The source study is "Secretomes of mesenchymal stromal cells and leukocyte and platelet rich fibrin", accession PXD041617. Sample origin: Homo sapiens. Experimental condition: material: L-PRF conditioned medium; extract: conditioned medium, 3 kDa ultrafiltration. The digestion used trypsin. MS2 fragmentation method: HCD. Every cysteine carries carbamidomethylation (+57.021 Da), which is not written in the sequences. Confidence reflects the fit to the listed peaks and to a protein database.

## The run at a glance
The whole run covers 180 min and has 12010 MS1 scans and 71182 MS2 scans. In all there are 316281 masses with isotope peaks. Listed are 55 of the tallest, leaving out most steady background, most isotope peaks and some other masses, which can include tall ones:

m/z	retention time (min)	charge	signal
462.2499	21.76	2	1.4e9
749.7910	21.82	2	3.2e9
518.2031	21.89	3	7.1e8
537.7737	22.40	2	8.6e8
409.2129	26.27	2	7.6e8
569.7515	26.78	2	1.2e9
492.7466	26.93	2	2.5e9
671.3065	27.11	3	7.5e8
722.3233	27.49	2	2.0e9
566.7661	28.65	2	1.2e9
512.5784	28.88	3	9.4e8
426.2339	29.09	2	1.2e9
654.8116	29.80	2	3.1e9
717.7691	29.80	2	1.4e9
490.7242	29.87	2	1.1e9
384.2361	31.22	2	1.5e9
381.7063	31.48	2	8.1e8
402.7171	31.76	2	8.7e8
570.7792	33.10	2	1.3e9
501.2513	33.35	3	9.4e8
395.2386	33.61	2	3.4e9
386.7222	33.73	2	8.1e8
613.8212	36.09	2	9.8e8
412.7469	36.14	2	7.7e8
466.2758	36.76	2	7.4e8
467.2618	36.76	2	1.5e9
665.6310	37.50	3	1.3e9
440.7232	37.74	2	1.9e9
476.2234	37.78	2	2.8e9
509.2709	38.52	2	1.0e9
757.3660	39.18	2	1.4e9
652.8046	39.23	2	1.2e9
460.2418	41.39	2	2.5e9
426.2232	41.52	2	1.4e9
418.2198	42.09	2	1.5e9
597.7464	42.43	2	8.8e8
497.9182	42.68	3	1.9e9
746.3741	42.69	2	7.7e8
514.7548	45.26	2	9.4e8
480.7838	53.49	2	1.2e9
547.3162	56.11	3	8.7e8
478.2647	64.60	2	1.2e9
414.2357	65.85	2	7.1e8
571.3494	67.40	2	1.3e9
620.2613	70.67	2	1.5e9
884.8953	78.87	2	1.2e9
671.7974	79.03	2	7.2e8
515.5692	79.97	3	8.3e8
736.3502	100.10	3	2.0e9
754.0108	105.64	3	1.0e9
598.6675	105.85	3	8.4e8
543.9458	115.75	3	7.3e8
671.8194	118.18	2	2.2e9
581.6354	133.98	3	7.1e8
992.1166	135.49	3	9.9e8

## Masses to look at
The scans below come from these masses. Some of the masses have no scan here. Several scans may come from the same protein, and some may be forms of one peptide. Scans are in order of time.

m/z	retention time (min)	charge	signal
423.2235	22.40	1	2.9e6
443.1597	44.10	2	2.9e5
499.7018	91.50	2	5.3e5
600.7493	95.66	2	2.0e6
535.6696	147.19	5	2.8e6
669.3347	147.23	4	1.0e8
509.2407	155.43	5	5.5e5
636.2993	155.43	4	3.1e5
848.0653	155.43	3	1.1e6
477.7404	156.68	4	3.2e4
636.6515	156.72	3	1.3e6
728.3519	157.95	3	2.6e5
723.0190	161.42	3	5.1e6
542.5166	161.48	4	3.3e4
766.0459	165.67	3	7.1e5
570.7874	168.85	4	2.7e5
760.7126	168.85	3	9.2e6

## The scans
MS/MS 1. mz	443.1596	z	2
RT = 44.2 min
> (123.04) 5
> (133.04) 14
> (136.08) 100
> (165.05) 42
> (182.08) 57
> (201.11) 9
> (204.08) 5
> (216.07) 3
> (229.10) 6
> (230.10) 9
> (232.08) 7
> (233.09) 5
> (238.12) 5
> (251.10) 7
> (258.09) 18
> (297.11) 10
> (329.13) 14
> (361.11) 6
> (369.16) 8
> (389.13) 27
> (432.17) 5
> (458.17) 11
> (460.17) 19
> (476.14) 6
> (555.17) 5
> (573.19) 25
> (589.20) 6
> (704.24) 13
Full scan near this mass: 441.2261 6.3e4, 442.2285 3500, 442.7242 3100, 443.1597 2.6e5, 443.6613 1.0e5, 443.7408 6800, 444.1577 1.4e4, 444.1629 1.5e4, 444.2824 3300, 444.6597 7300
Annotated peaks: 182.08 = y1; 297.11 = y2; 229.10 = b2; 389.13 = b3; 460.17 = b4; 704.24 = b6; 201.11 = a2; 432.17 = a4; 204.08 = internal CA-CO; 230.10 = internal PC-CO; 232.08 = internal CA; 258.09 = internal PC; 329.13 = internal PCA; 458.17 = internal PCAE; 476.14 = internal CAED; 573.19 = internal PCAED; 133.04 = C(cam) immonium; 136.08 = Y immonium
ID: MPCAEDY, 95%
From: Albumin (ALB, P02768)

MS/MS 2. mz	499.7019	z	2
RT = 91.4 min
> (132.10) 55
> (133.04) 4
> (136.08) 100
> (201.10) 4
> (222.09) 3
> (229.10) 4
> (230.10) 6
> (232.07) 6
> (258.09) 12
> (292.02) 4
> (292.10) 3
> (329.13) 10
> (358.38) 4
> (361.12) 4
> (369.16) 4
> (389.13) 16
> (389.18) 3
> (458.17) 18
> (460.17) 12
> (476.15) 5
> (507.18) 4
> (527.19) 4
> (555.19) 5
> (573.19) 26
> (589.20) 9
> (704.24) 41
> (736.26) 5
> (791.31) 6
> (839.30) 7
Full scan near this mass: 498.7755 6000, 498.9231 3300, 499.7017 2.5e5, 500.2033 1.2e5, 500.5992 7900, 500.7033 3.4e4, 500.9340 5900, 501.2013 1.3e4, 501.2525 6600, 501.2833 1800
Compared with scan 1, the neutral mass is about 113.08 Da heavier. Recurring here: that scan's b2, b3, b4 and b6.
Annotated peaks: 132.10 = y1; 229.10 = b2; 389.13 = b3; 460.17 = b4; 589.20 = b5; 704.24 = b6; 201.10 = a2; 230.10 = internal PC-CO; 232.07 = internal CA; 258.09 = internal PC; 329.13 = internal PCA; 361.12 = internal CAE; 458.17 = internal PCAE; 476.15 = internal CAED; 573.19 = internal PCAED; 736.26 = internal PCAEDY; 133.04 = C(cam) immonium; 136.08 = Y immonium
ID: MPCAEDYL, 98%
From: Albumin (ALB, P02768)

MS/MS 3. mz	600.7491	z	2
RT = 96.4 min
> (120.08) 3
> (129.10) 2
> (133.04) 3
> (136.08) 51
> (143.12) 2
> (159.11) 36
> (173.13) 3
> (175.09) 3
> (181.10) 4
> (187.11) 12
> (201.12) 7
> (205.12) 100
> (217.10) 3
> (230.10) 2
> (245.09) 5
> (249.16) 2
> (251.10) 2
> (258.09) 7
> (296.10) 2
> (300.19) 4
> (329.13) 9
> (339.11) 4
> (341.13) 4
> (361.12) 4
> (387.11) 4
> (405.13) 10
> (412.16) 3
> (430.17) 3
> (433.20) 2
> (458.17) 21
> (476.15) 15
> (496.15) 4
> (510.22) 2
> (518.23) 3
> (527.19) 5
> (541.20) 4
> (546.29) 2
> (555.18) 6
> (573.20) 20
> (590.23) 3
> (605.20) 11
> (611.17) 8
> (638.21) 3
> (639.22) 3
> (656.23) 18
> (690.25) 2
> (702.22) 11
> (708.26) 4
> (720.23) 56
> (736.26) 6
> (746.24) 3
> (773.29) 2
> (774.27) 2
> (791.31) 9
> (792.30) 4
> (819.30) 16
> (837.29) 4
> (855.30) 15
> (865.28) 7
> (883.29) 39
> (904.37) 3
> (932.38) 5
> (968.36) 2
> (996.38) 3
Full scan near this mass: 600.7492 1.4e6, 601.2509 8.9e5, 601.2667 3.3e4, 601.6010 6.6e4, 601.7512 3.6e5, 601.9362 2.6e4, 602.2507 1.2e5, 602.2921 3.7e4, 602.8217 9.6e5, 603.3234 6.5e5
Annotated peaks: 205.12 = y2; 245.09 = b2; 405.13 = b3; 605.20 = b5; 720.23 = b6; 883.29 = b7; 996.38 = b8; 187.11 = y2-H2O; 300.19 = y3-H2O; 181.10 = b2-CH4SO; 341.13 = b3-CH4SO; 387.11 = b3-H2O; 412.16 = b4-CH4SO; 541.20 = b5-CH4SO; 656.23 = b6-CH4SO; 702.22 = b6-H2O; 819.30 = b7-CH4SO; 865.28 = b7-H2O; 932.38 = b8-CH4SO; 217.10 = a2; 855.30 = a7; 173.13 = internal LS-CO; 201.12 = internal LS; 230.10 = internal PC-CO; 258.09 = internal PC; 329.13 = internal PCA; 361.12 = internal CAE; 458.17 = internal PCAE; 573.20 = internal PCAED; 736.26 = internal PCAEDY; 133.04 = C(cam) immonium; 136.08 = Y immonium
ID: M(ox)PCAEDYLSV, 95%
From: Albumin (ALB, P02768)

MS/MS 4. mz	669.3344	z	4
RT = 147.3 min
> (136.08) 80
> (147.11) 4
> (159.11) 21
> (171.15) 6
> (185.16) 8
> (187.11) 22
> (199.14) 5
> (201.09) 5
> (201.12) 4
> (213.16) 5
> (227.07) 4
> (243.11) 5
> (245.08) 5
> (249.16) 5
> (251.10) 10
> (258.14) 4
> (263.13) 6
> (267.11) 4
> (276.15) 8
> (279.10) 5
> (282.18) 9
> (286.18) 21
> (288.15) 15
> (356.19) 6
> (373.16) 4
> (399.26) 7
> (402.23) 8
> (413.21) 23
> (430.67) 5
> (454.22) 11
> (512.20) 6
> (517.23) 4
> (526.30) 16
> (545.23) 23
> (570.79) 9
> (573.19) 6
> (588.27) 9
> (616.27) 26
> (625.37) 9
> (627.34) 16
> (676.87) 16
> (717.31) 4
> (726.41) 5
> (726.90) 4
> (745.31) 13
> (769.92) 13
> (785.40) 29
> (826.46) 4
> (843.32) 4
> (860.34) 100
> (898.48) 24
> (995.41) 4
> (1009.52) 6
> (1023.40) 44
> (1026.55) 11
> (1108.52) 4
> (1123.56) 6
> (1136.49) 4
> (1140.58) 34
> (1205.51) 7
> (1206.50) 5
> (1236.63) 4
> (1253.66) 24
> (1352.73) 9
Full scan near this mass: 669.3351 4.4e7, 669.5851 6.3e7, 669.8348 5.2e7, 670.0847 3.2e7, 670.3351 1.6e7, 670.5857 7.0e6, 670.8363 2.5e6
Annotated peaks: 147.11 = y1; 276.15 = y2; 413.21 = y3; 526.30 = y4; 625.37 = y5; 785.40 = y6; 898.48 = y7; 1140.58 = y9; 570.79 = y9 2+; 1253.66 = y10; 627.34 = y10 2+; 1352.73 = y11; 676.87 = y11 2+; 726.41 = y12 2+; 769.92 = y13 2+; 826.46 = y14 2+; 288.15 = b2; 545.23 = b4; 616.27 = b5; 745.31 = b6; 373.16 = b6 2+; 860.34 = b7; 430.67 = b7 2+; 1023.40 = b8; 512.20 = b8 2+; 1136.49 = b9; 258.14 = y2-H2O; 1009.52 = y8-NH3; 1123.56 = y9-NH3; 1236.63 = y10-NH3; 843.32 = b7-NH3; 1205.51 = b10-H2O; 1206.50 = b10-NH3; 517.23 = a4; 588.27 = a5; 717.31 = a6; 995.41 = a8; 159.11 = internal SV-CO; 171.15 = internal VV-CO; 185.16 = internal VL-CO; 187.11 = internal SV; 199.14 = internal VV; 201.09 = internal AE; 201.12 = internal LS; 213.16 = internal VL; 227.07 = internal ED-H2O; 243.11 = internal NQ; 245.08 = internal ED; 251.10 = internal DY-CO; 267.11 = internal HE; 279.10 = internal DY; 286.18 = internal SVV; 356.19 = internal LNQ; 399.26 = internal LSVV; 573.19 = internal PCAED; 136.08 = Y immonium
ID: RMPCAEDYLSVVLNQLCVLHEK, 99%
From: Albumin (ALB, P02768)

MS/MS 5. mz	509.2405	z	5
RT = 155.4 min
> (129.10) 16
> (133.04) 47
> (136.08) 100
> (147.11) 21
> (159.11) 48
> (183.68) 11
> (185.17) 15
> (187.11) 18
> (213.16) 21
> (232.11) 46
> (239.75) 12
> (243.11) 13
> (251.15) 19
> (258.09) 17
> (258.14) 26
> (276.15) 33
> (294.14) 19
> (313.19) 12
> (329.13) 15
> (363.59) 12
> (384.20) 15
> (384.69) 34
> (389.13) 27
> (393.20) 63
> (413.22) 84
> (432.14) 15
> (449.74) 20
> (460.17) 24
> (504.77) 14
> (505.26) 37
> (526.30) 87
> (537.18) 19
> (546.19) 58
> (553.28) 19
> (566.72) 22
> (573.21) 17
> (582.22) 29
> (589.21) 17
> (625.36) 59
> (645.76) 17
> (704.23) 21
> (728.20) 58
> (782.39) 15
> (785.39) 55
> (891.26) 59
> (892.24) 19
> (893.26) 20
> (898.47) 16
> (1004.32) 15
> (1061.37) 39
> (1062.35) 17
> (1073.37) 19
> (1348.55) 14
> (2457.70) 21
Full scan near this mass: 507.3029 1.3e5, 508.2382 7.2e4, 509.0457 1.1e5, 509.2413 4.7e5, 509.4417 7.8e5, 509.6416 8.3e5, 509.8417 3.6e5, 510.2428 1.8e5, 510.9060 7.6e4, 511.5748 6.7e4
Compared with scan 4, this peptide measures about 132.14 Da lighter. The peaks in common include that scan's y1, y2, y3, y4, y5, y6 and y7. Moved by the same mass: that scan's b7 to 728.20 (b6 here), b8 to 891.26 (b7 here).
Annotated peaks: 147.11 = y1; 276.15 = y2; 413.22 = y3; 526.30 = y4; 625.36 = y5; 313.19 = y5 2+; 785.39 = y6; 393.20 = y6 2+; 898.47 = y7; 449.74 = y7 2+; 389.13 = b3; 460.17 = b4; 589.21 = b5; 728.20 = b6; 891.26 = b7; 129.10 = y1-H2O; 258.14 = y2-H2O; 384.20 = y6-H2O 2+; 384.69 = y6-NH3 2+; 504.77 = y8-H2O 2+; 505.26 = y8-NH3 2+; 1073.37 = b9-H2O; 159.11 = internal SV-CO; 185.17 = internal VL-CO; 187.11 = internal SV; 213.16 = internal VL; 243.11 = internal NQ; 251.15 = internal LH; 258.09 = internal PC; 329.13 = internal PCA; 133.04 = C(cam) immonium; 136.08 = Y immonium
ID: MPCAEDYLSVVLNQLCVLHEK, carrying an aluminium ion in place of three protons (+23.958 Da) at an undetermined site, 85% / PMCAEDYLSVVLNQLCVLHEK plus an aluminium ion in place of three protons (+23.958 Da), site not determined, 5%
The order of two neighbouring residues is in doubt.
From: Albumin (ALB, P02768)

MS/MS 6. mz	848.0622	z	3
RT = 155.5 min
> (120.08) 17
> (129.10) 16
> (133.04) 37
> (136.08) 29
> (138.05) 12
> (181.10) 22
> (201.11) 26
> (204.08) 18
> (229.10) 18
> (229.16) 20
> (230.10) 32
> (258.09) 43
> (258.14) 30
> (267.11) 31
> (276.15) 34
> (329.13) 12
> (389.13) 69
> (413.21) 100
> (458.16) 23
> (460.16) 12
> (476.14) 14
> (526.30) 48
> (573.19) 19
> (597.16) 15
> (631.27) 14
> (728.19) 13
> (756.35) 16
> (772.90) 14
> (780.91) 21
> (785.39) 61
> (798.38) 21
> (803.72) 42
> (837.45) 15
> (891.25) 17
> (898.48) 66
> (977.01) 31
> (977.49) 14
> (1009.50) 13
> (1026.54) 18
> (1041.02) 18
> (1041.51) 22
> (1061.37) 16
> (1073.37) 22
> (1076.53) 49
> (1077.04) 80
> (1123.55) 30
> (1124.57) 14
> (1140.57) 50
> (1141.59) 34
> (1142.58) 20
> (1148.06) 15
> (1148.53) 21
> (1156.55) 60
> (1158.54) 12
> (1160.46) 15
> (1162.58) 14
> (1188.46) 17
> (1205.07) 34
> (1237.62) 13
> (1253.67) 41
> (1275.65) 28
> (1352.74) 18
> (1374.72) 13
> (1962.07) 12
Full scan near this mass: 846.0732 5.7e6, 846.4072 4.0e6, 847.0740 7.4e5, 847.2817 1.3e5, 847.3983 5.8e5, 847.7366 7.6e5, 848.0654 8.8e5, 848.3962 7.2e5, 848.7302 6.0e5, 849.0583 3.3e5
The same neutral mass as scan 5, at another charge and at about the same time. Recurring here: that scan's b4, b6, b7, y2, y3, y4, y6 and y7.
Annotated peaks: 276.15 = y2; 413.21 = y3; 526.30 = y4; 785.39 = y6; 898.48 = y7; 1026.54 = y8; 1140.57 = y9; 1253.67 = y10; 1352.74 = y11; 977.49 = y16 2+; 229.10 = b2; 389.13 = b3; 460.16 = b4; 728.19 = b6; 891.25 = b7; 129.10 = y1-H2O; 258.14 = y2-H2O; 1009.50 = y8-NH3; 1123.55 = y9-NH3; 1148.53 = y19-H2O 2+; 1073.37 = b9-H2O; 201.11 = a2; 267.11 = internal HE; 329.13 = internal PCA; 133.04 = C(cam) immonium; 136.08 = Y immonium
ID: MPCAEDYLSVVLNQLCVLHEK + an aluminium ion in place of three protons (+23.958 Da) (site open), 90%
From: Albumin (ALB, P02768)

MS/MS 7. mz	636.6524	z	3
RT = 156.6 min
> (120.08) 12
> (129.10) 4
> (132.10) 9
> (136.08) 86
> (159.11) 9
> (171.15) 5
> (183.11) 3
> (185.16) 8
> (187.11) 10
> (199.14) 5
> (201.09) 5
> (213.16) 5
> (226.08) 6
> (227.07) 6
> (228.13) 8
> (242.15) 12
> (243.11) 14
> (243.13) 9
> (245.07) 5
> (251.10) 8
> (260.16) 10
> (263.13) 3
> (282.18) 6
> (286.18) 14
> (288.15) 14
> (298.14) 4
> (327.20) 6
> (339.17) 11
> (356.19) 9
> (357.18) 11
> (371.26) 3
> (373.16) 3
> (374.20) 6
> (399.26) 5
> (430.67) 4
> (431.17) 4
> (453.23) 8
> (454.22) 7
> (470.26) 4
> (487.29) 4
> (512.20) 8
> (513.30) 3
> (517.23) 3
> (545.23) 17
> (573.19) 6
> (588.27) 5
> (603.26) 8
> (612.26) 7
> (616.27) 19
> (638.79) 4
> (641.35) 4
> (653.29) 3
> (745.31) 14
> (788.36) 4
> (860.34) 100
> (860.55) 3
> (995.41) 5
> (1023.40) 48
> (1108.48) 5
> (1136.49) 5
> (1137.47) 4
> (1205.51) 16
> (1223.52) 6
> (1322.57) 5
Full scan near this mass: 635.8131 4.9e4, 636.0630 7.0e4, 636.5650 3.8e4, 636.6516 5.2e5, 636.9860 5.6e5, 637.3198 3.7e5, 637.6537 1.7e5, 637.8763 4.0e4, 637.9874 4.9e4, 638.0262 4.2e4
Against scan 4, this peptide measures about 766.37 Da lighter. Shared peaks include scan 4's b5, b6, b6 2+, b7, b7 2+, b8, b8 2+ and b9. Moved by the same mass: that scan's y7 to 132.10 (y1 here), y9 to 374.20 (y3 here), y10 to 487.29 (y4 here).
Annotated peaks: 132.10 = y1; 260.16 = y2; 374.20 = y3; 487.29 = y4; 288.15 = b2; 545.23 = b4; 616.27 = b5; 745.31 = b6; 373.16 = b6 2+; 860.34 = b7; 430.67 = b7 2+; 1023.40 = b8; 512.20 = b8 2+; 1136.49 = b9; 1223.52 = b10; 612.26 = b10 2+; 242.15 = y2-H2O; 243.13 = y2-NH3; 356.19 = y3-H2O; 357.18 = y3-NH3; 470.26 = y4-NH3; 1205.51 = b10-H2O; 603.26 = b10-H2O 2+; 653.29 = b11-NH3 2+; 517.23 = a4; 588.27 = a5; 995.41 = a8; 159.11 = internal SV-CO; 171.15 = internal VV-CO; 185.16 = internal VL-CO; 187.11 = internal SV; 199.14 = internal VV; 201.09 = internal AE; 213.16 = internal VL; 227.07 = internal ED-H2O; 228.13 = internal LN; 243.11 = internal NQ; 245.07 = internal ED; 286.18 = internal SVV; 327.20 = internal VLN; 399.26 = internal LSVV; 136.08 = Y immonium
ID: RMPCAEDYLSVVLNQL, 99%
From: Albumin (ALB, P02768)

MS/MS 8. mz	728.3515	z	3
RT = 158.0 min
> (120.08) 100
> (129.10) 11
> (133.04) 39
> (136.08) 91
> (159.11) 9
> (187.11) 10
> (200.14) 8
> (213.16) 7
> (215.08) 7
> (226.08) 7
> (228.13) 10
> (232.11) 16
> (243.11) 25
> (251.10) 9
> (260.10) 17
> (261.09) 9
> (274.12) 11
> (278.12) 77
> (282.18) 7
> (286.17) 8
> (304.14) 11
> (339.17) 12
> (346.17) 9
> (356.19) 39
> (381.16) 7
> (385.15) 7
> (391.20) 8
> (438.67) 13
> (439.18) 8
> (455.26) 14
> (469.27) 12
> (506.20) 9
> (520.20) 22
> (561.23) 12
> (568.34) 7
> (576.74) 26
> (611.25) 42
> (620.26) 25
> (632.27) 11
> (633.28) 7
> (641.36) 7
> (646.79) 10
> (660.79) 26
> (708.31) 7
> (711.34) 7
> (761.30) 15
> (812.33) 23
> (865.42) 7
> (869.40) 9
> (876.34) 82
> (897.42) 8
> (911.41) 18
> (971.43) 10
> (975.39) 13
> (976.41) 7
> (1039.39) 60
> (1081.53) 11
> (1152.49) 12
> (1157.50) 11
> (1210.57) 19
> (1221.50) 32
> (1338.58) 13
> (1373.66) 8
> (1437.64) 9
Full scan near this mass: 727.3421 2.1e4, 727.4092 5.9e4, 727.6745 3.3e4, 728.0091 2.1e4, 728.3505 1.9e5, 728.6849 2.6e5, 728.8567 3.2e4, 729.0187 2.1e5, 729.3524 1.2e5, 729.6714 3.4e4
Annotated peaks: 278.12 = y2; 391.20 = y3; 304.14 = b2; 561.23 = b4; 632.27 = b5; 761.30 = b6; 381.16 = b6 2+; 876.34 = b7; 438.67 = b7 2+; 1039.39 = b8; 520.20 = b8 2+; 1152.49 = b9; 576.74 = b9 2+; 620.26 = b10 2+; 1338.58 = b11; 1437.64 = b12; 260.10 = y2-H2O; 812.33 = b7-CH4SO; 1221.50 = b10-H2O; 611.25 = b10-H2O 2+; 660.79 = b11-H2O 2+; 159.11 = internal SV-CO; 187.11 = internal SV; 200.14 = internal LN-CO; 213.16 = internal VL; 228.13 = internal LN; 243.11 = internal NQ; 274.12 = internal LC; 286.17 = internal SVV; 356.19 = internal LNQ; 133.04 = C(cam) immonium; 136.08 = Y immonium
ID: RM(ox)PCAEDYLSVVLNQLCV, 98%
From: Albumin (ALB, P02768)

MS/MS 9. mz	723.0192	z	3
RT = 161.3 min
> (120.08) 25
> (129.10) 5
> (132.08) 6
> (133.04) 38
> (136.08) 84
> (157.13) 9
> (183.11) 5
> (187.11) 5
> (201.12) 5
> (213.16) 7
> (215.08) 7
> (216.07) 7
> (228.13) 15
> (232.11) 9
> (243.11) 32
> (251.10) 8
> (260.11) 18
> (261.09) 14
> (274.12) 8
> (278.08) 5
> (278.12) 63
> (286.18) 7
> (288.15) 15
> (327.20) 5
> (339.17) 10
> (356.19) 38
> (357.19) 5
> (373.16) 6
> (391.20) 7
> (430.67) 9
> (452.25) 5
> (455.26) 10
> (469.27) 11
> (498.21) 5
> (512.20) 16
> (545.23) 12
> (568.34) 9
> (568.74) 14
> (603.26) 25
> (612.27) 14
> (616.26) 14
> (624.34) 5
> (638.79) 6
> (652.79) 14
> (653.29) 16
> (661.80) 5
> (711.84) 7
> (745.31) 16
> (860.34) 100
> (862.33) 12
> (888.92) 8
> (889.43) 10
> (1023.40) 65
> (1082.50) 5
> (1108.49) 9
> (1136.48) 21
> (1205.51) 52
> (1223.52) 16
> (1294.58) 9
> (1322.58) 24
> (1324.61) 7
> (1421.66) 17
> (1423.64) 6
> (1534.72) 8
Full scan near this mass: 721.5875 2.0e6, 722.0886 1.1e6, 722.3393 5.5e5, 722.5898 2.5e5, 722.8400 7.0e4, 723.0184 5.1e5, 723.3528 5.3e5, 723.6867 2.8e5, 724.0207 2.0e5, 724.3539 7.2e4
Relative to scan 8, this peptide measures about 16.00 Da lighter. Recurring here: scan 8's y2 and y3. Shifted by that mass, divided by the ion's charge: that scan's b2 to 288.15, b4 to 545.23, b5 to 616.26, b6 to 745.31, b6 2+ to 373.16.
Annotated peaks: 278.12 = y2; 391.20 = y3; 288.15 = b2; 545.23 = b4; 616.26 = b5; 745.31 = b6; 373.16 = b6 2+; 860.34 = b7; 430.67 = b7 2+; 1023.40 = b8; 512.20 = b8 2+; 1136.48 = b9; 568.74 = b9 2+; 1223.52 = b10; 612.27 = b10 2+; 1322.58 = b11; 661.80 = b11 2+; 1421.66 = b12; 1534.72 = b13; 888.92 = b15 2+; 260.11 = y2-H2O; 1205.51 = b10-H2O; 603.26 = b10-H2O 2+; 652.79 = b11-H2O 2+; 1108.49 = a9; 1294.58 = a11; 183.11 = internal LS-H2O; 187.11 = internal SV; 201.12 = internal LS; 213.16 = internal VL; 228.13 = internal LN; 243.11 = internal NQ; 274.12 = internal LC; 286.18 = internal SVV; 327.20 = internal VLN; 356.19 = internal LNQ; 455.26 = internal VLNQ; 469.27 = internal LNQL; 133.04 = C(cam) immonium; 136.08 = Y immonium; 653.29 = b11-H2O 2+ isotope
ID: RMPCAEDYLSVVLNQLCV, 99%
From: Albumin (ALB, P02768)

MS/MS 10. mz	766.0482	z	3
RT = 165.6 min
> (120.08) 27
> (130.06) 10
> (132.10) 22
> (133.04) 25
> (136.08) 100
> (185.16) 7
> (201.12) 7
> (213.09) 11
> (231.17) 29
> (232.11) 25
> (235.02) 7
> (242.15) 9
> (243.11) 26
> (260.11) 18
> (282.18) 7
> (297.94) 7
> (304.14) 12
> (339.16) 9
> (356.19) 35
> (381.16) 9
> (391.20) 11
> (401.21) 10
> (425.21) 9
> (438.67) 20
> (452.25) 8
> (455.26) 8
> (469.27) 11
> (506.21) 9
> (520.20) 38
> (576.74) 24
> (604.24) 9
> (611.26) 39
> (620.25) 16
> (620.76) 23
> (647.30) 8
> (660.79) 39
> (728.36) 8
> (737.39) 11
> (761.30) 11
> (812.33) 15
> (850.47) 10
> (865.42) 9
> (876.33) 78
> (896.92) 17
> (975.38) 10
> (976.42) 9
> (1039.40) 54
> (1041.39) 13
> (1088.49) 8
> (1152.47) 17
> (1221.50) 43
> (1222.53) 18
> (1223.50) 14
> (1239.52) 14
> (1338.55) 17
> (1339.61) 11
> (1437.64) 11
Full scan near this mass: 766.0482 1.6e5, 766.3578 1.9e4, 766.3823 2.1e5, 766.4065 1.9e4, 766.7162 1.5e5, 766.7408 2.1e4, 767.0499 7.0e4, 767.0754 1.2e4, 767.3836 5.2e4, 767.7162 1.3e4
Compared with scan 8, this peptide measures about 113.09 Da heavier. Recurring here: that scan's b7, b7 2+, b8, b8 2+, b9, b9 2+, b10 2+ and b12. Shifted by that mass: scan 8's y2 to 391.20 (y3 here).
Annotated peaks: 132.10 = y1; 231.17 = y2; 391.20 = y3; 304.14 = b2; 761.30 = b6; 381.16 = b6 2+; 876.33 = b7; 438.67 = b7 2+; 1039.40 = b8; 520.20 = b8 2+; 1152.47 = b9; 576.74 = b9 2+; 1239.52 = b10; 620.25 = b10 2+; 1437.64 = b12; 896.92 = b15 2+; 812.33 = b7-CH4SO; 1088.49 = b9-CH4SO; 1221.50 = b10-H2O; 611.26 = b10-H2O 2+; 660.79 = b11-H2O 2+; 201.12 = internal LS; 232.11 = internal CV-CO; 242.15 = internal QL; 243.11 = internal NQ; 260.11 = internal CV; 356.19 = internal LNQ; 455.26 = internal VLNQ; 469.27 = internal LNQL; 133.04 = C(cam) immonium; 136.08 = Y immonium; 620.76 = b10 2+ isotope
ID: RM(ox)PCAEDYLSVVLNQLCVL, 90%
From: Albumin (ALB, P02768)

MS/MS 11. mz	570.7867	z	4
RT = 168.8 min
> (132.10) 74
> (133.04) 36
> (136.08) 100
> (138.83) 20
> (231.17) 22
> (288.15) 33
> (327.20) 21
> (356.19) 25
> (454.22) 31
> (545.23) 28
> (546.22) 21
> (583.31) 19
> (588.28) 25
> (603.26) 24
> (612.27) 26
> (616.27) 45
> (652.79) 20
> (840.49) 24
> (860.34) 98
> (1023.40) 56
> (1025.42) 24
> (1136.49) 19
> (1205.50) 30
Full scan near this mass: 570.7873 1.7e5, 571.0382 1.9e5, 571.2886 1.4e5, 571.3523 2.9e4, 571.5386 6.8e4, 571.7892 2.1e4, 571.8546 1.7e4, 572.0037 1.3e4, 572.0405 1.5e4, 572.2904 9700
Against scan 10, this peptide measures about 16.01 Da lighter. Shared peaks include scan 10's y1 and y2. Moved by the same mass: scan 10's b7 to 860.34, b8 to 1023.40, b9 to 1136.49.
Annotated peaks: 132.10 = y1; 231.17 = y2; 288.15 = b2; 545.23 = b4; 616.27 = b5; 860.34 = b7; 1023.40 = b8; 1136.49 = b9; 612.27 = b10 2+; 1205.50 = b10-H2O; 603.26 = b10-H2O 2+; 652.79 = b11-H2O 2+; 588.28 = a5; 327.20 = internal VLN; 356.19 = internal LNQ; 133.04 = C(cam) immonium; 136.08 = Y immonium
ID: RMPCAEDYLSVVLNQLCVL, 99%
From: Albumin (ALB, P02768)

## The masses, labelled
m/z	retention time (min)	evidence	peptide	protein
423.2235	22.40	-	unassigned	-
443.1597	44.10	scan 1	MPCAEDY	ALB
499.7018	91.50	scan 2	MPCAEDYL	ALB
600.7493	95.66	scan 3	M(ox)PCAEDYLSV	ALB
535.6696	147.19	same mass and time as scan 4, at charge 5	RMPCAEDYLSVVLNQLCVLHEK	ALB
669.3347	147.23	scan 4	RMPCAEDYLSVVLNQLCVLHEK	ALB
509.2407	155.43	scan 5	MPCAEDYLSVVLNQLCVLHEK, carrying an aluminium ion in place of three protons (+23.958 Da) at an undetermined site	ALB
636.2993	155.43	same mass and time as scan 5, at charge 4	MPCAEDYLSVVLNQLCVLHEK plus an aluminium ion in place of three protons (+23.958 Da), site not determined	ALB
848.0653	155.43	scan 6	MPCAEDYLSVVLNQLCVLHEK plus an aluminium ion in place of three protons (+23.958 Da), site not determined	ALB
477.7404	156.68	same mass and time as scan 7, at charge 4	RMPCAEDYLSVVLNQL	ALB
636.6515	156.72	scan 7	RMPCAEDYLSVVLNQL	ALB
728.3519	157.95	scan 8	RM(ox)PCAEDYLSVVLNQLCV	ALB
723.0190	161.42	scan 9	RMPCAEDYLSVVLNQLCV	ALB
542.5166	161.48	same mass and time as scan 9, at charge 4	RMPCAEDYLSVVLNQLCV	ALB
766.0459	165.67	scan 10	RM(ox)PCAEDYLSVVLNQLCVL	ALB
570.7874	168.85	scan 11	RMPCAEDYLSVVLNQLCVL	ALB
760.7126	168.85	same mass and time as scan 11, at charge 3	RMPCAEDYLSVVLNQLCVL	ALB

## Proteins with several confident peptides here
- Scans 1, 2, 3, 4, 5, 6, 7, 8, 9, 10 and 11: 8 peptides of Albumin (ALB, P02768). These scans cover residues 469-490 of its 609 residues.